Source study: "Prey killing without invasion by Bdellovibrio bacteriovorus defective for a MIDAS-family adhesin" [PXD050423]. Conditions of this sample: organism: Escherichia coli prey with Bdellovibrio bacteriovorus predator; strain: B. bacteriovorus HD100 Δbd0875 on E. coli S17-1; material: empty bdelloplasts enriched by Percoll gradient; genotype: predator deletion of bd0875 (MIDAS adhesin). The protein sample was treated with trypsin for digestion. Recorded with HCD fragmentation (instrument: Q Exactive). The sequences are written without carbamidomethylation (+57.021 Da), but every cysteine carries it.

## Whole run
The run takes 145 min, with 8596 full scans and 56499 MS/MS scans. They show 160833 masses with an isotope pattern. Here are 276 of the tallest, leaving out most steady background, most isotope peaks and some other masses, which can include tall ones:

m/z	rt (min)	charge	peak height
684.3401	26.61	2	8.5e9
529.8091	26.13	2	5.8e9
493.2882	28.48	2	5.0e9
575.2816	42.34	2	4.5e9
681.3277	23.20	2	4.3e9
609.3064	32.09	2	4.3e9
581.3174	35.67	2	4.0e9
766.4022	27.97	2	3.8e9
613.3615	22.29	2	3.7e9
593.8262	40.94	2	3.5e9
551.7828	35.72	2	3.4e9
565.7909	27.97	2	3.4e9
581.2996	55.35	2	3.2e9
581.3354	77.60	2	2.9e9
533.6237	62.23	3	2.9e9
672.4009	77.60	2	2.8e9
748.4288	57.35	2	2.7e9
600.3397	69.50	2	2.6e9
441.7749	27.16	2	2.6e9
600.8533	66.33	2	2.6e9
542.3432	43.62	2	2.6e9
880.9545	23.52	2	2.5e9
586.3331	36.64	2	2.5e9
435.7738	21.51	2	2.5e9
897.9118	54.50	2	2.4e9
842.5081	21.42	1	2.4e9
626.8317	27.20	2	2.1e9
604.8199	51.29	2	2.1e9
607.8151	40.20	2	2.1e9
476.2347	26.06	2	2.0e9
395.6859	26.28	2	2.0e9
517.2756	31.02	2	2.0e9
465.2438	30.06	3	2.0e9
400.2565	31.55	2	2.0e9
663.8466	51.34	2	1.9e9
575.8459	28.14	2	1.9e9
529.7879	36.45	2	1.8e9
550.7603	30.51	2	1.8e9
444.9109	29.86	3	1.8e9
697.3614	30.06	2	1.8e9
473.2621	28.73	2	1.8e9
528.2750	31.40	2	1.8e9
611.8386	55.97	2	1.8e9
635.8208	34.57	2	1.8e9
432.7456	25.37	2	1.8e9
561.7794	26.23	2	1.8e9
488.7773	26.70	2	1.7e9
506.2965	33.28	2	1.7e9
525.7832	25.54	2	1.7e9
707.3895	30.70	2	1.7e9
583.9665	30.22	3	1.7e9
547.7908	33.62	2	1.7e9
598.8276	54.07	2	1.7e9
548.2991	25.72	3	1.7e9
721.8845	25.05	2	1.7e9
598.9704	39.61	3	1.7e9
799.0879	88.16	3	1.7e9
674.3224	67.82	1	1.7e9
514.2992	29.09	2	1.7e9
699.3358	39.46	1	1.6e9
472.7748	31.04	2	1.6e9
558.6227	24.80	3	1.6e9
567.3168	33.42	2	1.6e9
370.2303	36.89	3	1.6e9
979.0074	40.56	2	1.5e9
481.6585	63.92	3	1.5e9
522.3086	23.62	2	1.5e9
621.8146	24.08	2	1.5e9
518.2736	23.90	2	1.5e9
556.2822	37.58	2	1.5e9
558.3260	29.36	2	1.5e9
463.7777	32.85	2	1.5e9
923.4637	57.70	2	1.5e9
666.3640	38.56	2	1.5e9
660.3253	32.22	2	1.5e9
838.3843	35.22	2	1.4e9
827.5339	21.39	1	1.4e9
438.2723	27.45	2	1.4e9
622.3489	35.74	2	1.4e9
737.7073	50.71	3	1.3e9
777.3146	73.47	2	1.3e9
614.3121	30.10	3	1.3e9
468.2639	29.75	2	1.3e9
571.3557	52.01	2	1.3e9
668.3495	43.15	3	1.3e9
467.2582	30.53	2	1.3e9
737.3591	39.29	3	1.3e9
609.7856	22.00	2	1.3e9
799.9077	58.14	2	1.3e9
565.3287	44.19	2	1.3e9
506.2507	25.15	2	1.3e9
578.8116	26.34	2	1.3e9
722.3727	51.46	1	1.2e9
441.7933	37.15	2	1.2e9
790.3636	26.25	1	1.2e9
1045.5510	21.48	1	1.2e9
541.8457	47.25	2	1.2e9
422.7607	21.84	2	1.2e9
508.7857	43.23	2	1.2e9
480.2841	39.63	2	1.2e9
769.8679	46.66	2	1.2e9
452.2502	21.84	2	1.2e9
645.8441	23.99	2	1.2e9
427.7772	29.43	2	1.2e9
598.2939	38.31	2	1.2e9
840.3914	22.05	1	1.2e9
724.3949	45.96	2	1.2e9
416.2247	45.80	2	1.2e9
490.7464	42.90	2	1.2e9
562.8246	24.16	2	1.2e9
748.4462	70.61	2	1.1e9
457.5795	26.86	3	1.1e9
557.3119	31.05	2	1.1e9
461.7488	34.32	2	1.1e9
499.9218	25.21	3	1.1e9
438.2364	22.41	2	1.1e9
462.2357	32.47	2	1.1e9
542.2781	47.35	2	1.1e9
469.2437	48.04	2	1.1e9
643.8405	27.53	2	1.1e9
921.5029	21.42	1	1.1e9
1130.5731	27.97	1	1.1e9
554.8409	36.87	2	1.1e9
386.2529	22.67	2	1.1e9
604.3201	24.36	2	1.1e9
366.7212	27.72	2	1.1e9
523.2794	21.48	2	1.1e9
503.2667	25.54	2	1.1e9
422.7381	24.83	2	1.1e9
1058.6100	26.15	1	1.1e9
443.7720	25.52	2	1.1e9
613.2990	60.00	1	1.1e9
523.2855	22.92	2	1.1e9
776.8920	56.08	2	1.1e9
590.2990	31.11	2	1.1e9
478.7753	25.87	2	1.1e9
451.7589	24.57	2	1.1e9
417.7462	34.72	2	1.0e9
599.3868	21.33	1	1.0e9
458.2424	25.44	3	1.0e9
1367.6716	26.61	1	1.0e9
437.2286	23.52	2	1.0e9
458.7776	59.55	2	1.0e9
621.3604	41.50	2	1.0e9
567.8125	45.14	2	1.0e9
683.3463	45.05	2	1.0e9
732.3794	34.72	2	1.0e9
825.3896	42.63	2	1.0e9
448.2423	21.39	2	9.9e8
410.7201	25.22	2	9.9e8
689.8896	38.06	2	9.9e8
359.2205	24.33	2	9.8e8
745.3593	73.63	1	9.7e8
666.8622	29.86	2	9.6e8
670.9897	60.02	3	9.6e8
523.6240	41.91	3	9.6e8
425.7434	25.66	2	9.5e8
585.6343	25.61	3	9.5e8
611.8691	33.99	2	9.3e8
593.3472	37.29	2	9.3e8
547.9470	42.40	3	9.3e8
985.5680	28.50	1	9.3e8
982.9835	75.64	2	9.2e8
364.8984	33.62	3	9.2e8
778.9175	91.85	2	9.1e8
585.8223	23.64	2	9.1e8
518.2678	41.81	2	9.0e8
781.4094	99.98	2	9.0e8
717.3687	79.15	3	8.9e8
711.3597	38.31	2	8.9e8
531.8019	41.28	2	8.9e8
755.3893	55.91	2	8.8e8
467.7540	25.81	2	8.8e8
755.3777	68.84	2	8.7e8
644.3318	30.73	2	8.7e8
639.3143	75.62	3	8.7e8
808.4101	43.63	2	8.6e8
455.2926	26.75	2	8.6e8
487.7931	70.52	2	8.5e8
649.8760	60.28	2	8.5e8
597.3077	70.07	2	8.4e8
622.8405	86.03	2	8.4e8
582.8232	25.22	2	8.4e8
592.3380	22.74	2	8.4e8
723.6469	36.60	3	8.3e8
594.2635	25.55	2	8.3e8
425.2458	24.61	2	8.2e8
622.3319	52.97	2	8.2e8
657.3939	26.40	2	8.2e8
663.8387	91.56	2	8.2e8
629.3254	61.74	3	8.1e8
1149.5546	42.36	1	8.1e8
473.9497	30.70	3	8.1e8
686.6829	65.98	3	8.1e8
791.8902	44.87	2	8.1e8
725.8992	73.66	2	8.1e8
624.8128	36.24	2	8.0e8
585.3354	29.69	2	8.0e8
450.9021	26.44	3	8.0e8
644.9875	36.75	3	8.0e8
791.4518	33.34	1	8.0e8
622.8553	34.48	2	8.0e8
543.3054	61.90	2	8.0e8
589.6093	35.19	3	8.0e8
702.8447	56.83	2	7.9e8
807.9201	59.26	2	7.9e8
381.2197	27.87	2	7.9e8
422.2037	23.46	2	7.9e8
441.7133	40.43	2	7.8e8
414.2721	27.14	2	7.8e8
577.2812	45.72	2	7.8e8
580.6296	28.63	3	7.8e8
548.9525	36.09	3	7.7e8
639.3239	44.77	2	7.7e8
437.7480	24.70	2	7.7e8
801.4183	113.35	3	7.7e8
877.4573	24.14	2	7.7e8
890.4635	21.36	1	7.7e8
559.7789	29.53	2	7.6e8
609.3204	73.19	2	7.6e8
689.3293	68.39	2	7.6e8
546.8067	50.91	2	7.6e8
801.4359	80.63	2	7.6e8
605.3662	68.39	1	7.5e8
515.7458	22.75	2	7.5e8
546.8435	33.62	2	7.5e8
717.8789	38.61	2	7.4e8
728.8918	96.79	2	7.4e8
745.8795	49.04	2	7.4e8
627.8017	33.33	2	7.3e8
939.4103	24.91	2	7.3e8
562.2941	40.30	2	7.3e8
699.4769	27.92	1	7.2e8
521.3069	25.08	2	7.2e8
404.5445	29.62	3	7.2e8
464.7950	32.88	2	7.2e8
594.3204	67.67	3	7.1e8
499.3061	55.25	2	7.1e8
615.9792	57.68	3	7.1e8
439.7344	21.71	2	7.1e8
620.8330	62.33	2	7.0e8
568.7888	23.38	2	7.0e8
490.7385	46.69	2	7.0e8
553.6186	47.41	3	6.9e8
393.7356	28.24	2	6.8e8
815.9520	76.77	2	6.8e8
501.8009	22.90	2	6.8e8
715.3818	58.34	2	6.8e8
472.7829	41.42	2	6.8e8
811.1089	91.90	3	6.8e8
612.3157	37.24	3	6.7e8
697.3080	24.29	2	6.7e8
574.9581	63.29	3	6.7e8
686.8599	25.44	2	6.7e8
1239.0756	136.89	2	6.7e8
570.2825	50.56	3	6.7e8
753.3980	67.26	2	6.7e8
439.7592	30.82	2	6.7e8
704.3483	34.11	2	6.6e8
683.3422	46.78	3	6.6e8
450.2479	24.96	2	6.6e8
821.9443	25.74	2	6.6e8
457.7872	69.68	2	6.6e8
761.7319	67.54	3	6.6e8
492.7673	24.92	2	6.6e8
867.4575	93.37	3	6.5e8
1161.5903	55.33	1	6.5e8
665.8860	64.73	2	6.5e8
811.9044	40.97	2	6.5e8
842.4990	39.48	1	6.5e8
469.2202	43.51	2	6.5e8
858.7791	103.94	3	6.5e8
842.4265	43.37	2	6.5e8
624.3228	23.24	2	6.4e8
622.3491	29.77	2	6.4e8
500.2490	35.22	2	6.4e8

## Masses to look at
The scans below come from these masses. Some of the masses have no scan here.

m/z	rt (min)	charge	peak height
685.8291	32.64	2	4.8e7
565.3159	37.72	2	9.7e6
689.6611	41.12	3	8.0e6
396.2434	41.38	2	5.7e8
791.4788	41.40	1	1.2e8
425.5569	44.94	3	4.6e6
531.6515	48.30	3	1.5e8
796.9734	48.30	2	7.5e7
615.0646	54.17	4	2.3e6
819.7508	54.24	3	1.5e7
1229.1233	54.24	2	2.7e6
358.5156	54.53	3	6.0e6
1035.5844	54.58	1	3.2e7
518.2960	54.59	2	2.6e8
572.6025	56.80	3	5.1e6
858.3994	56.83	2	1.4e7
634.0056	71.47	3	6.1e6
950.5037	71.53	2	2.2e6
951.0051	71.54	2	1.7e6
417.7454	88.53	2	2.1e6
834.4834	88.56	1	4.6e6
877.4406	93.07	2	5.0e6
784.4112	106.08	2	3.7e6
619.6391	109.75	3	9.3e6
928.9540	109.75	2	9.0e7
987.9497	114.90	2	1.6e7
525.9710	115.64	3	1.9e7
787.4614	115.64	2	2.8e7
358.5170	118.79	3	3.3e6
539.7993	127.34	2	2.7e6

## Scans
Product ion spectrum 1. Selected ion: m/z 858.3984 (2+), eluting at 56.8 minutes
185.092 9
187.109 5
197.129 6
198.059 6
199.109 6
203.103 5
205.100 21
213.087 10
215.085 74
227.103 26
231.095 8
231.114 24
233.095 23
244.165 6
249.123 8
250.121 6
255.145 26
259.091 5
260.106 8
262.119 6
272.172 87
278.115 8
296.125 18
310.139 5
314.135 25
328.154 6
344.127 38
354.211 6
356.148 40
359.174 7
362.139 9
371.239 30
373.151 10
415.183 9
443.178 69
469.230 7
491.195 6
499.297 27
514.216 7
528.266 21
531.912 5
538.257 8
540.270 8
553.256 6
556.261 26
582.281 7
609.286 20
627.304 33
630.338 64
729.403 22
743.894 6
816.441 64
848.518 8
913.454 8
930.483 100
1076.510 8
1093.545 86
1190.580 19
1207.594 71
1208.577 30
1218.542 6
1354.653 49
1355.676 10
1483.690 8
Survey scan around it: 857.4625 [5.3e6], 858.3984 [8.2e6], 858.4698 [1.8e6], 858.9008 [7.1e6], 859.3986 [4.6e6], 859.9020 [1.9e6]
Rank 1: MTEFNYNSVMQVPR
Posterior probability: 99%
Peak assignments: {"internal-SV": 187.11, "internal-VP": 197.13, "a2": 205.10, "b2-H2O": 215.09, "b2": 233.10, "internal-NY-CO": 250.12, "y2-NH3": 255.15, "internal-MQ": 260.11, "internal-FN": 262.12, "y2": 272.17, "internal-NY": 278.12, "b3-H2O": 344.13, "y3-NH3": 354.21, "internal-VMQ": 359.17, "b3": 362.14, "y3": 371.24, "b4-H2O": 491.20, "y4": 499.30, "y5": 630.34, "y6": 729.40, "y7": 816.44, "y8-NH3": 913.45, "y8": 930.48, "y9-NH3": 1076.51, "y9": 1093.55, "y10-NH3": 1190.58, "y10": 1207.59, "y11": 1354.65, "y12": 1483.69}

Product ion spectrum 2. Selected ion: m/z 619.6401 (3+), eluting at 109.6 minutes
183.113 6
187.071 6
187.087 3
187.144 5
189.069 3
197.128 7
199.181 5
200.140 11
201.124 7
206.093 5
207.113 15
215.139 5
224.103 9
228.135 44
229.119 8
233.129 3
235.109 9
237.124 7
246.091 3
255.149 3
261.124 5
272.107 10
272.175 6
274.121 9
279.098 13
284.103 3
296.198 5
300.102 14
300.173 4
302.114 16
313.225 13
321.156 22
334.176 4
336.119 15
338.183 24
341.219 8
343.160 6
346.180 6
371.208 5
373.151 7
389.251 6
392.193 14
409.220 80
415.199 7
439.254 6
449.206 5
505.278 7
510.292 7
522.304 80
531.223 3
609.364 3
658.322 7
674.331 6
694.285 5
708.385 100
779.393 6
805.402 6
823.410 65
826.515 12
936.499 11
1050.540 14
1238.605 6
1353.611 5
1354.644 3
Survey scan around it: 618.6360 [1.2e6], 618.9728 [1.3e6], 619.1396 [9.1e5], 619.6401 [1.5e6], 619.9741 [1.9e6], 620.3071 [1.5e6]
Rank 1: AVGLYDGMNLDWLAYR
Posterior probability: 99%
Peak assignments: {"internal-GM": 189.07, "a3": 200.14, "internal-LD-CO": 201.12, "internal-AY-CO": 207.11, "b3": 228.14, "internal-LD": 229.12, "internal-AY": 235.11, "internal-MN": 246.09, "internal-WL-CO": 272.18, "internal-DW-CO": 274.12, "internal-YD": 279.10, "internal-WL": 300.17, "internal-DW": 302.11, "a4": 313.23, "y2-NH3": 321.16, "internal-GLY": 334.18, "internal-YDG": 336.12, "y2": 338.18, "b4": 341.22, "internal-NLD": 343.16, "y5-NH3^2": 346.18, "internal-WLA": 371.21, "y3-NH3": 392.19, "y3": 409.22, "internal-LDW": 415.20, "internal-GLYD": 449.21, "y4-NH3": 505.28, "y4": 522.30, "b7-H2O": 658.32, "y5": 708.39, "y6-H2O": 805.40, "y6": 823.41, "y7": 936.50, "y8": 1050.54, "y10": 1238.61}

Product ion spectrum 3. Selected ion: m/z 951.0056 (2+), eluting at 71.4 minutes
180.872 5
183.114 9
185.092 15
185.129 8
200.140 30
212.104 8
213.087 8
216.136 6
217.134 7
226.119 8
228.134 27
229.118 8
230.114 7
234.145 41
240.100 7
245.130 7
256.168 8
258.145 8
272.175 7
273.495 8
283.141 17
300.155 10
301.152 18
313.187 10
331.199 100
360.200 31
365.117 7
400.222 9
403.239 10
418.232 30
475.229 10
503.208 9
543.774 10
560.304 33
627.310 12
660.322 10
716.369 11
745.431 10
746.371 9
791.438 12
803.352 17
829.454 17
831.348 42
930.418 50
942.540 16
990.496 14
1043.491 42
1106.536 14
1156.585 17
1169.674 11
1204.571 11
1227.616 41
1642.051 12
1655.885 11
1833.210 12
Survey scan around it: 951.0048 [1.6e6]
Rank 1: ATQMFDHVILAIAASPSK at M+1
Posterior probability: 99%
Peak assignments: {"internal-SP": 185.09, "internal-LA": 185.13, "internal-TQ-H2O": 212.10, "y2-H2O": 216.14, "internal-TQ": 230.11, "y2": 234.15, "internal-AIA": 256.17, "b3-H2O": 283.14, "b3": 301.15, "y3-H2O": 313.19, "y3": 331.20, "y4-H2O": 400.22, "y4": 418.23, "y6": 560.30, "y15-H2O^2": 791.44, "a7": 803.35, "b7": 831.35, "b8": 930.42, "b9": 1043.49, "b10": 1156.59, "b11": 1227.62}

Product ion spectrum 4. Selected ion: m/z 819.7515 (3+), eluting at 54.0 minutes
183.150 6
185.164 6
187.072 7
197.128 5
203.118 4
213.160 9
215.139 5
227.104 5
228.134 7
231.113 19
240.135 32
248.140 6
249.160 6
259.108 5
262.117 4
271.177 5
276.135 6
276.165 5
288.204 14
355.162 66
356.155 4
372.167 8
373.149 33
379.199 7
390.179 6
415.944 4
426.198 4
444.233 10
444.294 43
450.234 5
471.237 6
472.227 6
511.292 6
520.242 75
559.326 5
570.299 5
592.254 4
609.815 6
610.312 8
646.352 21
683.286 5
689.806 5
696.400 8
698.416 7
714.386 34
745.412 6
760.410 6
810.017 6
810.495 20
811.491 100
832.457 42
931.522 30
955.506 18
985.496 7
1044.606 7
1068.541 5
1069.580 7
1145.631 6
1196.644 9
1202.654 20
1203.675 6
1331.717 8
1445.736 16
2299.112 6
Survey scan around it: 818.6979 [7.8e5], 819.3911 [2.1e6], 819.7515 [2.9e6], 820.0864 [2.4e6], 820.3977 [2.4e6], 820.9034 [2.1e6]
Rank 1: QFNVVSEAHNEGTIVSVSDGVIR
Posterior probability: 99%
Peak assignments: {"a2": 248.14, "b2-NH3": 259.11, "y2-NH3": 271.18, "b2": 276.14, "y2": 288.20, "b3-H2O": 372.17, "b3-NH3": 373.15, "b3": 390.18, "y4": 444.29, "b4-H2O": 471.24, "y5": 559.33, "b5-H2O": 570.30, "y6": 646.35, "y14-H2O^2": 714.39, "y7": 745.41, "y8": 832.46, "y9": 931.52, "y10": 1044.61, "y13": 1331.72}

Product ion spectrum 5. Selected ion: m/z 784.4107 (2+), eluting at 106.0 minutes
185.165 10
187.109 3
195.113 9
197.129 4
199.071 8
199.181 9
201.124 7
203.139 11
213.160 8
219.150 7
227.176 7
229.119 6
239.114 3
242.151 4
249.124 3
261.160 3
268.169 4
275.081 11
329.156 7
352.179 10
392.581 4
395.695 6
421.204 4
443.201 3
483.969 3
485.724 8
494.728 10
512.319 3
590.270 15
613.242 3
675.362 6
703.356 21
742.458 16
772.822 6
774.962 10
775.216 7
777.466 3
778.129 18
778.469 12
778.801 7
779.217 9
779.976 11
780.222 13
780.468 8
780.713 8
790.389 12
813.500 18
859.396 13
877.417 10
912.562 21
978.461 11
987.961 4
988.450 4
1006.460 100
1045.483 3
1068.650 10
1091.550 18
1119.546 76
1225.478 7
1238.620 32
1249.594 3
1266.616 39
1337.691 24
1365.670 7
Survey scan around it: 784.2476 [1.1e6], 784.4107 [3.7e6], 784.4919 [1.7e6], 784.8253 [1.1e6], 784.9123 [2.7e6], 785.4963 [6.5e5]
Rank 1: RGDNFISSELFVLA
Posterior probability: 99%
Peak assignments: {"internal-VL-CO": 185.17, "internal-IS": 201.12, "y2": 203.14, "internal-VL": 213.16, "internal-FI": 261.16, "b3": 329.16, "b7^2": 395.70, "b4": 443.20, "b9-H2O^2": 494.73, "b5": 590.27, "a6": 675.36, "b6": 703.36, "b7": 790.39, "b8-H2O": 859.40, "b8": 877.42, "a9": 978.46, "b9-H2O": 988.45, "b9": 1006.46, "a10": 1091.55, "b10": 1119.55, "a11": 1238.62, "b11-NH3": 1249.59, "b11": 1266.62, "a12": 1337.69, "b12": 1365.67}

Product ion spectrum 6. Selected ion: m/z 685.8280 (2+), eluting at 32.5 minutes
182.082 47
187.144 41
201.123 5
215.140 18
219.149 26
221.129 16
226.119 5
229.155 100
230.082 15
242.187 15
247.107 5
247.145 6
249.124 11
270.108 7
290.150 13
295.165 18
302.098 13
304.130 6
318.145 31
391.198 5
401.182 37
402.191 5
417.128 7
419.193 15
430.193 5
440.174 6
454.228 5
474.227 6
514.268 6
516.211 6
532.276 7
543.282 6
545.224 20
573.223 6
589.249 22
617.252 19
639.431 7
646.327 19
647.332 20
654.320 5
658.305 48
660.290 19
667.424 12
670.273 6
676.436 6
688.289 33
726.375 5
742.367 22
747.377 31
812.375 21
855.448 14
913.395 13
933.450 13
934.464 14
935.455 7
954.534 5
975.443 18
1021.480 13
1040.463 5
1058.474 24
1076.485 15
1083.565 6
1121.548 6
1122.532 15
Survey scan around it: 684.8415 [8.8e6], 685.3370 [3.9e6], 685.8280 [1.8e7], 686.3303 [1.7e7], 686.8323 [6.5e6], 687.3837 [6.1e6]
Rank 1: LKDGEDPGYTLY
Posterior probability: 99%
Peak assignments: {"y1": 182.08, "b2": 242.19, "internal-DPG": 270.11, "y2": 295.17, "internal-DGE": 302.10, "internal-PGY": 318.15, "internal-DGED": 417.13, "internal-PGYT": 419.19, "internal-KDGE": 430.19, "internal-PGYTL": 532.28, "b5": 543.28, "b6": 658.31, "b8": 812.38, "b9": 975.44, "b10-H2O": 1058.47, "b10": 1076.49}

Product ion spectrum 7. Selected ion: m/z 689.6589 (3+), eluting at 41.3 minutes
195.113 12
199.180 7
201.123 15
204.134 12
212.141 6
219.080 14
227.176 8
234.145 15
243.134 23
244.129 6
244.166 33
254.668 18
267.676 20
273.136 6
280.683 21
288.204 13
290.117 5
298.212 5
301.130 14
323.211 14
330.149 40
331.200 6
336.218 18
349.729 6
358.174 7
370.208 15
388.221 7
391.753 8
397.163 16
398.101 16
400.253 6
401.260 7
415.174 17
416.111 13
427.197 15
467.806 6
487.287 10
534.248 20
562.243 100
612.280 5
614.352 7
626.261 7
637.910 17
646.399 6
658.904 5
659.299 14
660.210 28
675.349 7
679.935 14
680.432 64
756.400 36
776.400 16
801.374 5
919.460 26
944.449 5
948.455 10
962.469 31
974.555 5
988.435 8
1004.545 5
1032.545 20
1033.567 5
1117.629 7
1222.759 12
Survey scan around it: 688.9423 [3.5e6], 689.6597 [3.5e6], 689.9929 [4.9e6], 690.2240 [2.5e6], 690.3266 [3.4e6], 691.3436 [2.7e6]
Rank 1: HYNFPPYSVGETGMVGSPK
Posterior probability: 99%
Peak assignments: {"internal-SVG": 244.13, "y2": 244.17, "a2": 273.14, "internal-TGM": 290.12, "b2": 301.13, "b5^2": 330.15, "y3": 331.20, "y4-H2O": 370.21, "y4": 388.22, "b3-H2O": 397.16, "b3": 415.17, "y5": 487.29, "a4": 534.25, "b4": 562.24, "b5": 659.30, "y7": 675.35, "y8": 776.40, "y10-H2O": 944.45, "y10": 962.47, "b8-H2O": 988.44}

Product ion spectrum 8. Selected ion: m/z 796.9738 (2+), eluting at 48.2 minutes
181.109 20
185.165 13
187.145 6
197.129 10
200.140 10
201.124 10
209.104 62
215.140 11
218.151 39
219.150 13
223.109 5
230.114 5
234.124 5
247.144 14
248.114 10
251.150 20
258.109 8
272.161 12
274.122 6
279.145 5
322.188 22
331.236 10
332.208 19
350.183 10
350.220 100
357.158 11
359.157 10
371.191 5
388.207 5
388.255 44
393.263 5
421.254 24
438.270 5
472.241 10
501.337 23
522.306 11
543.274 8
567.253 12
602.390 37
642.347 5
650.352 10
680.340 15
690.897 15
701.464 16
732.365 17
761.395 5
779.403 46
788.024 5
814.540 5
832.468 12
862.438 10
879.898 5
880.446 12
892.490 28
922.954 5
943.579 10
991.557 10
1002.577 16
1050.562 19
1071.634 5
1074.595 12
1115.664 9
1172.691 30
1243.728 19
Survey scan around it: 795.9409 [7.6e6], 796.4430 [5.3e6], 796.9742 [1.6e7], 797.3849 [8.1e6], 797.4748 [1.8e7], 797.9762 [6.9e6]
Rank 1: VLHATQELVTLGLAK
Posterior probability: 99%
Peak assignments: {"internal-HA-CO": 181.11, "a2": 185.17, "internal-TL-CO": 187.15, "internal-TL-H2O": 197.13, "y2-H2O": 200.14, "y2-NH3": 201.12, "internal-HA": 209.10, "internal-TL": 215.14, "y2": 218.15, "internal-TQ": 230.11, "internal-LH": 251.15, "internal-QE": 258.11, "internal-TLG": 272.16, "internal-LHA": 322.19, "y3": 331.24, "b3-H2O": 332.21, "b3": 350.22, "internal-TQE": 359.16, "internal-QEL": 371.19, "y4": 388.26, "a4": 393.26, "b4": 421.25, "internal-TQEL": 472.24, "y5": 501.34, "b5": 522.31, "y6": 602.39, "b6": 650.35, "y13^2": 690.90, "y7": 701.46, "b7-H2O": 761.40, "b7": 779.40, "y8": 814.54, "b8": 892.49, "y9": 943.58, "b9": 991.56, "y10": 1071.63, "b10-H2O": 1074.60, "y11": 1172.69, "y12": 1243.73}

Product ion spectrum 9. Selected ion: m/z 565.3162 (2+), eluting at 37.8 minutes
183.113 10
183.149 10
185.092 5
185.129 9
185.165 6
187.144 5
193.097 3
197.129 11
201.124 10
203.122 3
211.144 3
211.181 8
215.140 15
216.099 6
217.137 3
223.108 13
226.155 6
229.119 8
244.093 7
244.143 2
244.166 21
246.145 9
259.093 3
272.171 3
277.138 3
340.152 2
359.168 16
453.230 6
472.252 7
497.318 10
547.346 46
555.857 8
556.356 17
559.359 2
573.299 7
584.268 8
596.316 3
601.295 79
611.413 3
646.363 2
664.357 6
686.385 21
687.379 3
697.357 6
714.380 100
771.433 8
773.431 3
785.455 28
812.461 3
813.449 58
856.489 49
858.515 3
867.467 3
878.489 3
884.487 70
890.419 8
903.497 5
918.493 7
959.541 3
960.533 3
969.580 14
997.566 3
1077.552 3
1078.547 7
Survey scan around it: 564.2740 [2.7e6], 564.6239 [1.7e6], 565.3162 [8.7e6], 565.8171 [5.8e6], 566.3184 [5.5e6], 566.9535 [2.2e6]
Rank 1: RSDIEIVAIN
Posterior probability: 99%
Peak assignments: {"internal-AI": 185.13, "y2-NH3": 229.12, "b2": 244.14, "y2": 246.15, "b3": 359.17, "b4": 472.25, "a5": 573.30, "b5-NH3": 584.27, "b5": 601.30, "a6": 686.39, "b6-NH3": 697.36, "b6": 714.38, "a7": 785.46, "b7": 813.45, "a8": 856.49, "b8-NH3": 867.47, "b8": 884.49, "a9": 969.58, "b9": 997.57}

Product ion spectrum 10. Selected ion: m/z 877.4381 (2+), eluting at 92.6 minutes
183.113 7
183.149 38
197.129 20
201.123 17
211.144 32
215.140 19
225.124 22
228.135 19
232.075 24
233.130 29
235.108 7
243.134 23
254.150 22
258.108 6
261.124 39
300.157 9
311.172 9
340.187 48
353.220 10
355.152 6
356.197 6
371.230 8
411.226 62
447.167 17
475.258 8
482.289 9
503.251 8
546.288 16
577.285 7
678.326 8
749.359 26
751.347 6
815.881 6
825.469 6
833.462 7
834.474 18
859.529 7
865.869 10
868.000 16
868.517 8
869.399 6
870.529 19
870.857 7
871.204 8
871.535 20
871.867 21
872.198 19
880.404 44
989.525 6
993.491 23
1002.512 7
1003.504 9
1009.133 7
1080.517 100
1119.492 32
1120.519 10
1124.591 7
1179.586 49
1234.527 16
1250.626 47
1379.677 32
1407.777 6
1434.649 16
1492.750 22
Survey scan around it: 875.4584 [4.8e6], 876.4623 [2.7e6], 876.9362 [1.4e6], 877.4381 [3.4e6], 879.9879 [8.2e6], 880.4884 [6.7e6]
Rank 1: YPLEAVSIMATICER at M+1
Posterior probability: 99%
Peak assignments: {"a2": 233.13, "b2": 261.12, "internal-EAV": 300.16, "internal-PLE": 340.19, "b3-H2O": 356.20, "internal-AVSI": 371.23, "internal-PLEA": 411.23, "y3-NH3": 447.17, "a4": 475.26, "b4": 503.25, "y4": 577.29, "y5": 678.33, "y6": 749.36, "y7": 880.40, "y8": 993.49, "y9": 1080.52, "y10": 1179.59, "y11": 1250.63, "y12": 1379.68, "y13": 1492.75}

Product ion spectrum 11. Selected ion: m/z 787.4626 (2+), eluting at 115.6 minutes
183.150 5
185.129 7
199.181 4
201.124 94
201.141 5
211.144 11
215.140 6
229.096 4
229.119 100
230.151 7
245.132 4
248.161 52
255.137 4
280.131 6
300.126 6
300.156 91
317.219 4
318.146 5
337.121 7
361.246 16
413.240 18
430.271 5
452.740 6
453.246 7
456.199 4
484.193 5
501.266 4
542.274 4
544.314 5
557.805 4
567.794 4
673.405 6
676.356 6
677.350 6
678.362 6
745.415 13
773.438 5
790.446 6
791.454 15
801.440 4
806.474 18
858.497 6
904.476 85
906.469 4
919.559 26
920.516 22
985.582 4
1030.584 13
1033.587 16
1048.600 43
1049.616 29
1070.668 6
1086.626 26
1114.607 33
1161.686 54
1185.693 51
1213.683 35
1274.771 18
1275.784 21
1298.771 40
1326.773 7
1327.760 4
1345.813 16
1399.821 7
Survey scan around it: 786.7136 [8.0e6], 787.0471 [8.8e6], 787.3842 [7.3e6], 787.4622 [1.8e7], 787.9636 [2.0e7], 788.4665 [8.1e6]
Rank 1: DLALIEINPLVITK with a sodium ion in place of a proton (+21.982 Da); the site is not settled
Posterior probability: 90%
Peak assignments: {"internal-PL-CO": 183.15, "internal-LA": 185.13, "a2": 201.12, "internal-PL": 211.14, "internal-IT": 215.14, "b2": 229.12, "y2-H2O": 230.15, "y2": 248.16, "b3": 300.16, "y3": 361.25, "b4": 413.24, "y12^2": 673.41, "b6": 677.35, "b8": 904.48, "y9-H2O": 1030.58, "y9": 1048.60, "a10": 1086.63, "b10": 1114.61, "y10": 1161.69, "a11": 1185.69, "b11": 1213.68, "y11": 1274.77, "y11+i": 1275.78, "a12": 1298.77, "b12": 1326.77, "y12": 1345.81}

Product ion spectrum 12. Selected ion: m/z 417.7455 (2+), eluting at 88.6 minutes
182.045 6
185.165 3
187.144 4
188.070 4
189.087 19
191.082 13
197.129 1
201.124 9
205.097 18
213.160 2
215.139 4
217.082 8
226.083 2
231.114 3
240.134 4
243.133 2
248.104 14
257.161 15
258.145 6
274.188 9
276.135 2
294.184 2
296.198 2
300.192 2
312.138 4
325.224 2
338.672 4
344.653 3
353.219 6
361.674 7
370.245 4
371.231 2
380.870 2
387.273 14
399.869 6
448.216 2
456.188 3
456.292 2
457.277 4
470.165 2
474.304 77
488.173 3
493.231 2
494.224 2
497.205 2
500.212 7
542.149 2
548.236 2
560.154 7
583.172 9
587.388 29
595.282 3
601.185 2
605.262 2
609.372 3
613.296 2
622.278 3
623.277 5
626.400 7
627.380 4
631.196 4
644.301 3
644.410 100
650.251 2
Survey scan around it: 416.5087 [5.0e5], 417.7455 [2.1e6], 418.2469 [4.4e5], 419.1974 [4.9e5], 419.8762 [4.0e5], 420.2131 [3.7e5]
Rank 1: [+43.0058]-FGLSLVR
Posterior probability: 90%
Peak assignments: {"internal-LV-CO": 185.17, "b1": 191.08, "internal-LS": 201.12, "internal-LV": 213.16, "internal-GLS-H2O": 240.13, "b2": 248.10, "y2-NH3": 257.16, "internal-GLS": 258.15, "y2": 274.19, "internal-SLV": 300.19, "y3-NH3": 370.25, "internal-GLSL": 371.23, "y3": 387.27, "b4": 448.22, "y4-H2O": 456.29, "y4-NH3": 457.28, "y4": 474.30, "y5": 587.39, "y6-H2O": 626.40, "y6-NH3": 627.38, "y6": 644.41}

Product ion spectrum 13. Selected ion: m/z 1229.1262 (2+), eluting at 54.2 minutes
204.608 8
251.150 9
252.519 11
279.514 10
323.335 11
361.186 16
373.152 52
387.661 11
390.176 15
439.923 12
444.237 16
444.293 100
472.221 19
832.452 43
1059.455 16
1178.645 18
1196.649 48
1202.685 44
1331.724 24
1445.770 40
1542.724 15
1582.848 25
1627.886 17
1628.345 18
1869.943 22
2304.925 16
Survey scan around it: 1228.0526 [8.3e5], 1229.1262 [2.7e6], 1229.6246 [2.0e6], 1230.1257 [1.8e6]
The same neutral mass as scan 4, in a different charge state and at about the same time. Shared peaks include that scan's b3, y4, y8 and y13.
Rank 1: QFNVVSEAHNEGTIVSVSDGVIR
Posterior probability: 90%
Peak assignments: {"b3-NH3": 373.15, "b3": 390.18, "y4": 444.29, "b4-NH3": 472.22, "y8": 832.45, "y12": 1202.69, "y13": 1331.72, "y14": 1445.77, "y15": 1582.85, "y18": 1869.94}

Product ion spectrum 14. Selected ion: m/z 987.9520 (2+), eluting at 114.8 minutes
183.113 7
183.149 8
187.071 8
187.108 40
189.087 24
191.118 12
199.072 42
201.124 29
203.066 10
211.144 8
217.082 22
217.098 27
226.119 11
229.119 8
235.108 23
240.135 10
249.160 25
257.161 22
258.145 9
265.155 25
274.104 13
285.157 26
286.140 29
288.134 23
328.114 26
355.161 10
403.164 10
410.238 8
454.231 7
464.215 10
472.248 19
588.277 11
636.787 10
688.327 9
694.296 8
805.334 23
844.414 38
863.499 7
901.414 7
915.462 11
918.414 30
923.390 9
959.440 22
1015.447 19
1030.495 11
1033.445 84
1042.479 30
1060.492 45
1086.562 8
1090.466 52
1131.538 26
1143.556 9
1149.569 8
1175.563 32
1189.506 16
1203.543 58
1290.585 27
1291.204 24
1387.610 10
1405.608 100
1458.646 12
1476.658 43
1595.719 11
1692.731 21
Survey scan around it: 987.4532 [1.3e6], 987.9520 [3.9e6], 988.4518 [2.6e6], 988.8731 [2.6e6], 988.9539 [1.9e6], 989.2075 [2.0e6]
Rank 1: DTETDSRLDGLSDAFSVF
Posterior probability: 99%
Peak assignments: {"internal-LS-H2O": 183.11, "internal-DA": 187.07, "internal-SV": 187.11, "a2": 189.09, "b2-H2O": 199.07, "internal-LS": 201.12, "internal-DS": 203.07, "b2": 217.08, "internal-FS-H2O": 217.10, "internal-LD": 229.12, "internal-FS": 235.11, "internal-GLS-H2O": 240.14, "internal-GLS": 258.15, "y2": 265.16, "internal-SDA": 274.10, "internal-LDG": 286.14, "b3-H2O": 328.11, "b12-H2O^2": 636.79, "b7": 805.33, "b8": 918.41, "b9": 1033.45, "b10": 1090.47, "a11": 1175.56, "b11": 1203.54, "b12": 1290.59, "b13-H2O": 1387.61, "b13": 1405.61, "b14-H2O": 1458.65, "b14": 1476.66, "b16-H2O": 1692.73}

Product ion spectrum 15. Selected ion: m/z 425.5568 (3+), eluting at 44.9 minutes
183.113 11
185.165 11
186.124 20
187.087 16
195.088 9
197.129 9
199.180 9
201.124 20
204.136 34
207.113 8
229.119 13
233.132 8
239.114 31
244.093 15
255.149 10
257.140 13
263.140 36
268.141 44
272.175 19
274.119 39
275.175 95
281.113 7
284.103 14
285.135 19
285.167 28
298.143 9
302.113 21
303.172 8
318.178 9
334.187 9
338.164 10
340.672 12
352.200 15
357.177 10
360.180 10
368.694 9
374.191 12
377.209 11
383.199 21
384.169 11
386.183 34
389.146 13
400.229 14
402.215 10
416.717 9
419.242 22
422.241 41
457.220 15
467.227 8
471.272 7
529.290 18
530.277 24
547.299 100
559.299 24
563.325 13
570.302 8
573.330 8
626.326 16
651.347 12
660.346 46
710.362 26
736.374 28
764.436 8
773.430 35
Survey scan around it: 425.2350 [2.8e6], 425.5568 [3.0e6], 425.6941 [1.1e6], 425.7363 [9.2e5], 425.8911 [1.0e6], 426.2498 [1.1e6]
Rank 1: LSDWITHFAGK
Posterior probability: 50%
Runners-up: LSDWLTHFAGK (confidence 50%)
Peak assignments (best match): {"b2-H2O": 183.11, "y2-H2O": 186.12, "b2": 201.12, "y2": 204.14, "y3": 275.18, "b3-H2O": 298.14, "internal-ITH-H2O": 334.19, "internal-ITH": 352.20, "internal-THF": 386.18, "internal-SDW": 389.15, "y4": 422.24, "internal-THFA": 457.22, "y5": 559.30, "y6": 660.35, "y7": 773.43}

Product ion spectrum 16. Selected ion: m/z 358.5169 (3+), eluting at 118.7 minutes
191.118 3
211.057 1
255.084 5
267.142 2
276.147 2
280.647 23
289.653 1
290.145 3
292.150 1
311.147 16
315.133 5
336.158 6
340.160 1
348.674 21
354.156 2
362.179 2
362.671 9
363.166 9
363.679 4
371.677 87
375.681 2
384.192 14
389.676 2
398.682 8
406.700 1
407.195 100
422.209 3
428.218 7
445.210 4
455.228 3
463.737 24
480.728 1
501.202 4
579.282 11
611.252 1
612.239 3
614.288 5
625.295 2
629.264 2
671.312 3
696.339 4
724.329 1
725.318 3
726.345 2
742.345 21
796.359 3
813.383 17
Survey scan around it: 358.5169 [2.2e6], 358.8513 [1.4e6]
Rank 1: none found

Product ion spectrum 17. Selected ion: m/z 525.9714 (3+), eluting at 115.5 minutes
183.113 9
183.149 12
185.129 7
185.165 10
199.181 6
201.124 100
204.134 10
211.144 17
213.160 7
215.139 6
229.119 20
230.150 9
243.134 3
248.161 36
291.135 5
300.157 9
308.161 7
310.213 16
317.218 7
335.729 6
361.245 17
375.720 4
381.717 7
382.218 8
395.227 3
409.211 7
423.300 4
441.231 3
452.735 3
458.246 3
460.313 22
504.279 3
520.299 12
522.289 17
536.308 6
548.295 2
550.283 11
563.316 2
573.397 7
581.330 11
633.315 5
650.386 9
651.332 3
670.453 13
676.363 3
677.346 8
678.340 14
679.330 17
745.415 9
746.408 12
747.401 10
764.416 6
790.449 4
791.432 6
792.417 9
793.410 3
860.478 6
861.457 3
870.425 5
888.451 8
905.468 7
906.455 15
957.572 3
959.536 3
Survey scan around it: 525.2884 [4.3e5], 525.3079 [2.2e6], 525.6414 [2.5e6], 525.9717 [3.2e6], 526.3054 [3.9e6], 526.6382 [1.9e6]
Relative to scan 11, the neutral mass is about 1.98 Da heavier. The peaks in common include that scan's b2, b3, y2 and y3. Moved by the same mass: scan 11's b6 to 679.33, b8 to 906.46.
Rank 1: DLALIEINPLVITK, carrying an aluminium ion in place of three protons (+23.958 Da) at an undetermined site
Posterior probability: 90%
Peak assignments: {"internal-PL-CO": 183.15, "internal-LA": 185.13, "internal-LV-CO": 185.17, "a2": 201.12, "internal-PL": 211.14, "internal-LV": 213.16, "internal-IT": 215.14, "b2": 229.12, "y2-H2O": 230.15, "y2": 248.16, "b3": 300.16, "internal-PLV": 310.21, "y6^2": 335.73, "y3": 361.25, "b4-H2O": 395.23, "internal-PLVI": 423.30, "y4": 460.31, "precursor-NH3^3": 520.30, "y5": 573.40, "a6": 651.33, "y6": 670.45, "b6": 679.33, "a7": 764.42, "b7": 792.42, "b8-H2O": 888.45, "b8": 906.46}

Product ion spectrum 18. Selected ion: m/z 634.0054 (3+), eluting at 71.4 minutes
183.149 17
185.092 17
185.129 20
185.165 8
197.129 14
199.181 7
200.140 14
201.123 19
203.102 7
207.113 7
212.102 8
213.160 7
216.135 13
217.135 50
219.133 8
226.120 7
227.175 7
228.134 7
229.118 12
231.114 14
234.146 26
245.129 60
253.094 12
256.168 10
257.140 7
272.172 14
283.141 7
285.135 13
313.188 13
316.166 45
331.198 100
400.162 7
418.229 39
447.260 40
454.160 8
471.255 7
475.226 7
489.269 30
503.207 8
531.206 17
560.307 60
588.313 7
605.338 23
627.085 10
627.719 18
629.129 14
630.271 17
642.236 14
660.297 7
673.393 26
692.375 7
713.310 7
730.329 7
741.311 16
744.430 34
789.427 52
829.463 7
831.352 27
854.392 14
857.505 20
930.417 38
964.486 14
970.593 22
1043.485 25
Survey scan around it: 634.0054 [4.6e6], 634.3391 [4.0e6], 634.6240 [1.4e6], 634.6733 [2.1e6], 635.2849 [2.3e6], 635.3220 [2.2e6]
Rank 1: ATQMFDHVILAIAASPSK
Posterior probability: 99%
Peak assignments: {"internal-SP": 185.09, "internal-LA": 185.13, "internal-VI-CO": 185.17, "internal-IL-CO": 199.18, "internal-VI": 213.16, "y2-H2O": 216.14, "internal-IL": 227.18, "y2": 234.15, "internal-DH": 253.09, "internal-AIA": 256.17, "b3-H2O": 283.14, "y3-H2O": 313.19, "y3": 331.20, "internal-FDH": 400.16, "y4": 418.23, "y5-H2O": 471.26, "y5": 489.27, "internal-MFDH": 531.21, "y6": 560.31, "y7": 673.39, "y8": 744.43, "b7": 831.35, "y9": 857.51, "b8": 930.42, "y10": 970.59, "b9": 1043.49}

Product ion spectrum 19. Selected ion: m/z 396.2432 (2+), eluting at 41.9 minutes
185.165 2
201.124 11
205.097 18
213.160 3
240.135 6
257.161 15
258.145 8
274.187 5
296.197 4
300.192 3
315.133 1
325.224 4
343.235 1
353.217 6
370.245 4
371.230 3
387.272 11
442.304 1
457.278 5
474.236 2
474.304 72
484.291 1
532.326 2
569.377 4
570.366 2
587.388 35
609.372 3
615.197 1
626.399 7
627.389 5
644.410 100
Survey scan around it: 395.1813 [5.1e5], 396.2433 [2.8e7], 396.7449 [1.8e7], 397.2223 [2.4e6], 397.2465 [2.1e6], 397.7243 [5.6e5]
Compared with scan 12, the neutral mass is about 43.00 Da lighter. Shared peaks include scan 12's y2, y3, y4, y5 and y6. Shifted by that mass: that scan's b2 to 205.10.
Rank 1: FGLSLVR
Posterior probability: 99%
Peak assignments: {"internal-LV-CO": 185.17, "internal-LS": 201.12, "b2": 205.10, "internal-LV": 213.16, "internal-GLS-H2O": 240.14, "y2-NH3": 257.16, "internal-GLS": 258.15, "y2": 274.19, "internal-SLV": 300.19, "y3-NH3": 370.25, "internal-GLSL": 371.23, "y3": 387.27, "y4-NH3": 457.28, "y4": 474.30, "y5-H2O": 569.38, "y5-NH3": 570.37, "y5": 587.39, "y6-H2O": 626.40, "y6-NH3": 627.39, "y6": 644.41}

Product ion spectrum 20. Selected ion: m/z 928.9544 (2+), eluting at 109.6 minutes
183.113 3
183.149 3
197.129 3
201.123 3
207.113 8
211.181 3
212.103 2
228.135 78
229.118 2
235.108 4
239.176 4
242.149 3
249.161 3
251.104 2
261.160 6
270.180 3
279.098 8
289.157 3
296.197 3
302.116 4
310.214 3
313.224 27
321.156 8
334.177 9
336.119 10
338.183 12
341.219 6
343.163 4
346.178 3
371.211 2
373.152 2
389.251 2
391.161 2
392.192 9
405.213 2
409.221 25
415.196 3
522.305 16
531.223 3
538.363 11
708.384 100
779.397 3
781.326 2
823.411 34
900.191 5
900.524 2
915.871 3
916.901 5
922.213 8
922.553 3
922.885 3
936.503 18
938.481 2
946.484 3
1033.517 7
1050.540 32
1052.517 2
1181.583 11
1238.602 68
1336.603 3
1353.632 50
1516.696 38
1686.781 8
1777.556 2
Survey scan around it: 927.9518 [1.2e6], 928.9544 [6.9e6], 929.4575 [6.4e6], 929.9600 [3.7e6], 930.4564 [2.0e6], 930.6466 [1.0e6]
Same neutral mass as scan 2, at another charge and at about the same time. Shared peaks include scan 2's y2, y3, y4, y5, y6, y7, y8 and y10.
Rank 1: AVGLYDGMNLDWLAYR
Posterior probability: 99%
Peak assignments: {"internal-LD-CO": 201.12, "internal-AY-CO": 207.11, "b3": 228.14, "internal-LD": 229.12, "internal-AY": 235.11, "internal-YD-CO": 251.10, "internal-VGL": 270.18, "internal-YD": 279.10, "internal-DW": 302.12, "a4": 313.22, "y2-NH3": 321.16, "internal-GLY": 334.18, "internal-YDG": 336.12, "y2": 338.18, "b4": 341.22, "internal-NLD": 343.16, "internal-WLA": 371.21, "y3-NH3": 392.19, "y3": 409.22, "internal-LDW": 415.20, "y4": 522.31, "y5": 708.38, "y6": 823.41, "y7": 936.50, "y8-NH3": 1033.52, "y8": 1050.54, "y9": 1181.58, "y10": 1238.60, "y11-NH3": 1336.60, "y11": 1353.63, "y12": 1516.70}

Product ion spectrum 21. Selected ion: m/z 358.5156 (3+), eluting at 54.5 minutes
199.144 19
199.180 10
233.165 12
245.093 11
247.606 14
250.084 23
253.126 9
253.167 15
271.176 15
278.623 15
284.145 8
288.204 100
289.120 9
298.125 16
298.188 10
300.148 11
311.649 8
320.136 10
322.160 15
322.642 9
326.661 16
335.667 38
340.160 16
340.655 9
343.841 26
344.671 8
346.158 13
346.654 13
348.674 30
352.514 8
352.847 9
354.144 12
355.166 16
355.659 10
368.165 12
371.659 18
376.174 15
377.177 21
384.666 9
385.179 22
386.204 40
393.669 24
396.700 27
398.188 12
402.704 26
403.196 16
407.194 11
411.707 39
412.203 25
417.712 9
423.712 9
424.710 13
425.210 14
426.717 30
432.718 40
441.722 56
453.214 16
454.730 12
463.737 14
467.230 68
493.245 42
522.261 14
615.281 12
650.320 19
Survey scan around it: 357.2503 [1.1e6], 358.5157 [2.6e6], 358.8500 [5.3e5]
Rank 1: unassigned

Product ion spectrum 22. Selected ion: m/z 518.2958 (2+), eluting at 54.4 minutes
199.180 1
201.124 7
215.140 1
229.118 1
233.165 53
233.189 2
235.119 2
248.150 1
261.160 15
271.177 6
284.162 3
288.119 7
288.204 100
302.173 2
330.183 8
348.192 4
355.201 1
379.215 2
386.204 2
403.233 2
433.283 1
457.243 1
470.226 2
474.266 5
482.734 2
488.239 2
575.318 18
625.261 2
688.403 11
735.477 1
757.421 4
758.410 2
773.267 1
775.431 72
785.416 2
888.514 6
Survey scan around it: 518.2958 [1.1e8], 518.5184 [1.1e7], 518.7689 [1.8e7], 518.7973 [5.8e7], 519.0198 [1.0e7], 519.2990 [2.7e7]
Rank 1: FLSLTADLR
Posterior probability: 99%
Peak assignments: {"internal-LS": 201.12, "internal-LT": 215.14, "internal-DL": 229.12, "a2": 233.17, "b2": 261.16, "y2-NH3": 271.18, "internal-SLT-H2O": 284.16, "internal-TAD": 288.12, "y2": 288.20, "internal-SLT": 302.17, "b3-H2O": 330.18, "b3": 348.19, "y7-H2O^2": 379.22, "y3-NH3": 386.20, "y3": 403.23, "y4-NH3": 457.24, "y4": 474.27, "y5": 575.32, "y6": 688.40, "y7-H2O": 757.42, "y7-NH3": 758.41, "y7": 775.43, "y8": 888.51}

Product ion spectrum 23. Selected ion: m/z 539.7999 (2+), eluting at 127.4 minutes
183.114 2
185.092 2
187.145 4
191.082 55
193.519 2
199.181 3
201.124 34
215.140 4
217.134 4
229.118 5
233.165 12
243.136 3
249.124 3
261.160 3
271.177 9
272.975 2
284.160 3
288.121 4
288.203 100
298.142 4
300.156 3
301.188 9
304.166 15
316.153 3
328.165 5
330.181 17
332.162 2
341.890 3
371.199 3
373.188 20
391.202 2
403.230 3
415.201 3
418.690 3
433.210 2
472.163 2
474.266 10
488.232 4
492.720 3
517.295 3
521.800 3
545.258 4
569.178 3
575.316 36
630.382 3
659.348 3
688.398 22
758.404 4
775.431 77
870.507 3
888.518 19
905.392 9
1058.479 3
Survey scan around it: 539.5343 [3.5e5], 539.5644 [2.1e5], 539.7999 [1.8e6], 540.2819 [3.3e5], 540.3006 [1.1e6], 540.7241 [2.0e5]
Against scan 22, the neutral mass is about 43.01 Da heavier. Shared peaks include that scan's y2, y3, y4, y5, y6, y7 and y8. Moved by the same mass: that scan's b2 to 304.17, b3 to 391.20.
Rank 1: [+43.0058]-FLSLTADLR
Posterior probability: 85%
Runners-up: another sequence or form (confidence 15%)
Peak assignments: {"internal-LS-H2O": 183.11, "internal-LT-CO": 187.15, "b1": 191.08, "internal-LS": 201.12, "internal-LT": 215.14, "internal-DL": 229.12, "y2-NH3": 271.18, "internal-TAD": 288.12, "y2": 288.20, "internal-ADL": 300.16, "b2": 304.17, "b3-H2O": 373.19, "b3": 391.20, "y3": 403.23, "y4": 474.27, "y5": 575.32, "y6": 688.40, "y7-NH3": 758.40, "y7": 775.43, "y8-H2O": 870.51, "y8": 888.52}

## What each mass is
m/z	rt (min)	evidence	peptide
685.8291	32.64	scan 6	LKDGEDPGYTLY
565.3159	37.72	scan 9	RSDIEIVAIN
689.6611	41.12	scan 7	HYNFPPYSVGETGMVGSPK
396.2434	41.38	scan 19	FGLSLVR
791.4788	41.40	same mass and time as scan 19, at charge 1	FGLSLVR
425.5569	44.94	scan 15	LSDWITHFAGK (I or L uncertain)
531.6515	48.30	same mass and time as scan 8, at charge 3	VLHATQELVTLGLAK
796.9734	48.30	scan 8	VLHATQELVTLGLAK
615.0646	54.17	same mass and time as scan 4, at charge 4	QFNVVSEAHNEGTIVSVSDGVIR
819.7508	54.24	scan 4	QFNVVSEAHNEGTIVSVSDGVIR
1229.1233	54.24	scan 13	QFNVVSEAHNEGTIVSVSDGVIR
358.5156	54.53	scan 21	not assigned
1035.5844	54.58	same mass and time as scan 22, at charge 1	FLSLTADLR
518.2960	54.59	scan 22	FLSLTADLR
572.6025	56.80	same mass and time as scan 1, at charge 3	MTEFNYNSVMQVPR
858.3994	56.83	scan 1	MTEFNYNSVMQVPR
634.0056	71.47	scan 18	ATQMFDHVILAIAASPSK
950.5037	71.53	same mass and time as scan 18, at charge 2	ATQMFDHVILAIAASPSK
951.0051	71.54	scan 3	ATQMFDHVILAIAASPSK at M+1
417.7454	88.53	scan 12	[+43.0058]-FGLSLVR
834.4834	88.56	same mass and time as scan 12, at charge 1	[+43.0058]-FGLSLVR
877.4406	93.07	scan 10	YPLEAVSIMATICER at M+1
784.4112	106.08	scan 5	RGDNFISSELFVLA
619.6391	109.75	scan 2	AVGLYDGMNLDWLAYR
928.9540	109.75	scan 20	AVGLYDGMNLDWLAYR
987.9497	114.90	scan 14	DTETDSRLDGLSDAFSVF
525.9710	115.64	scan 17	DLALIEINPLVITK with an aluminium ion in place of three protons (+23.958 Da) (unlocalised)
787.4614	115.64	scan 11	DLALIEINPLVITK + a sodium ion in place of a proton (+21.982 Da) (site open)
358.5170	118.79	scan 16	not assigned
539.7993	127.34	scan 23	[+43.0058]-FLSLTADLR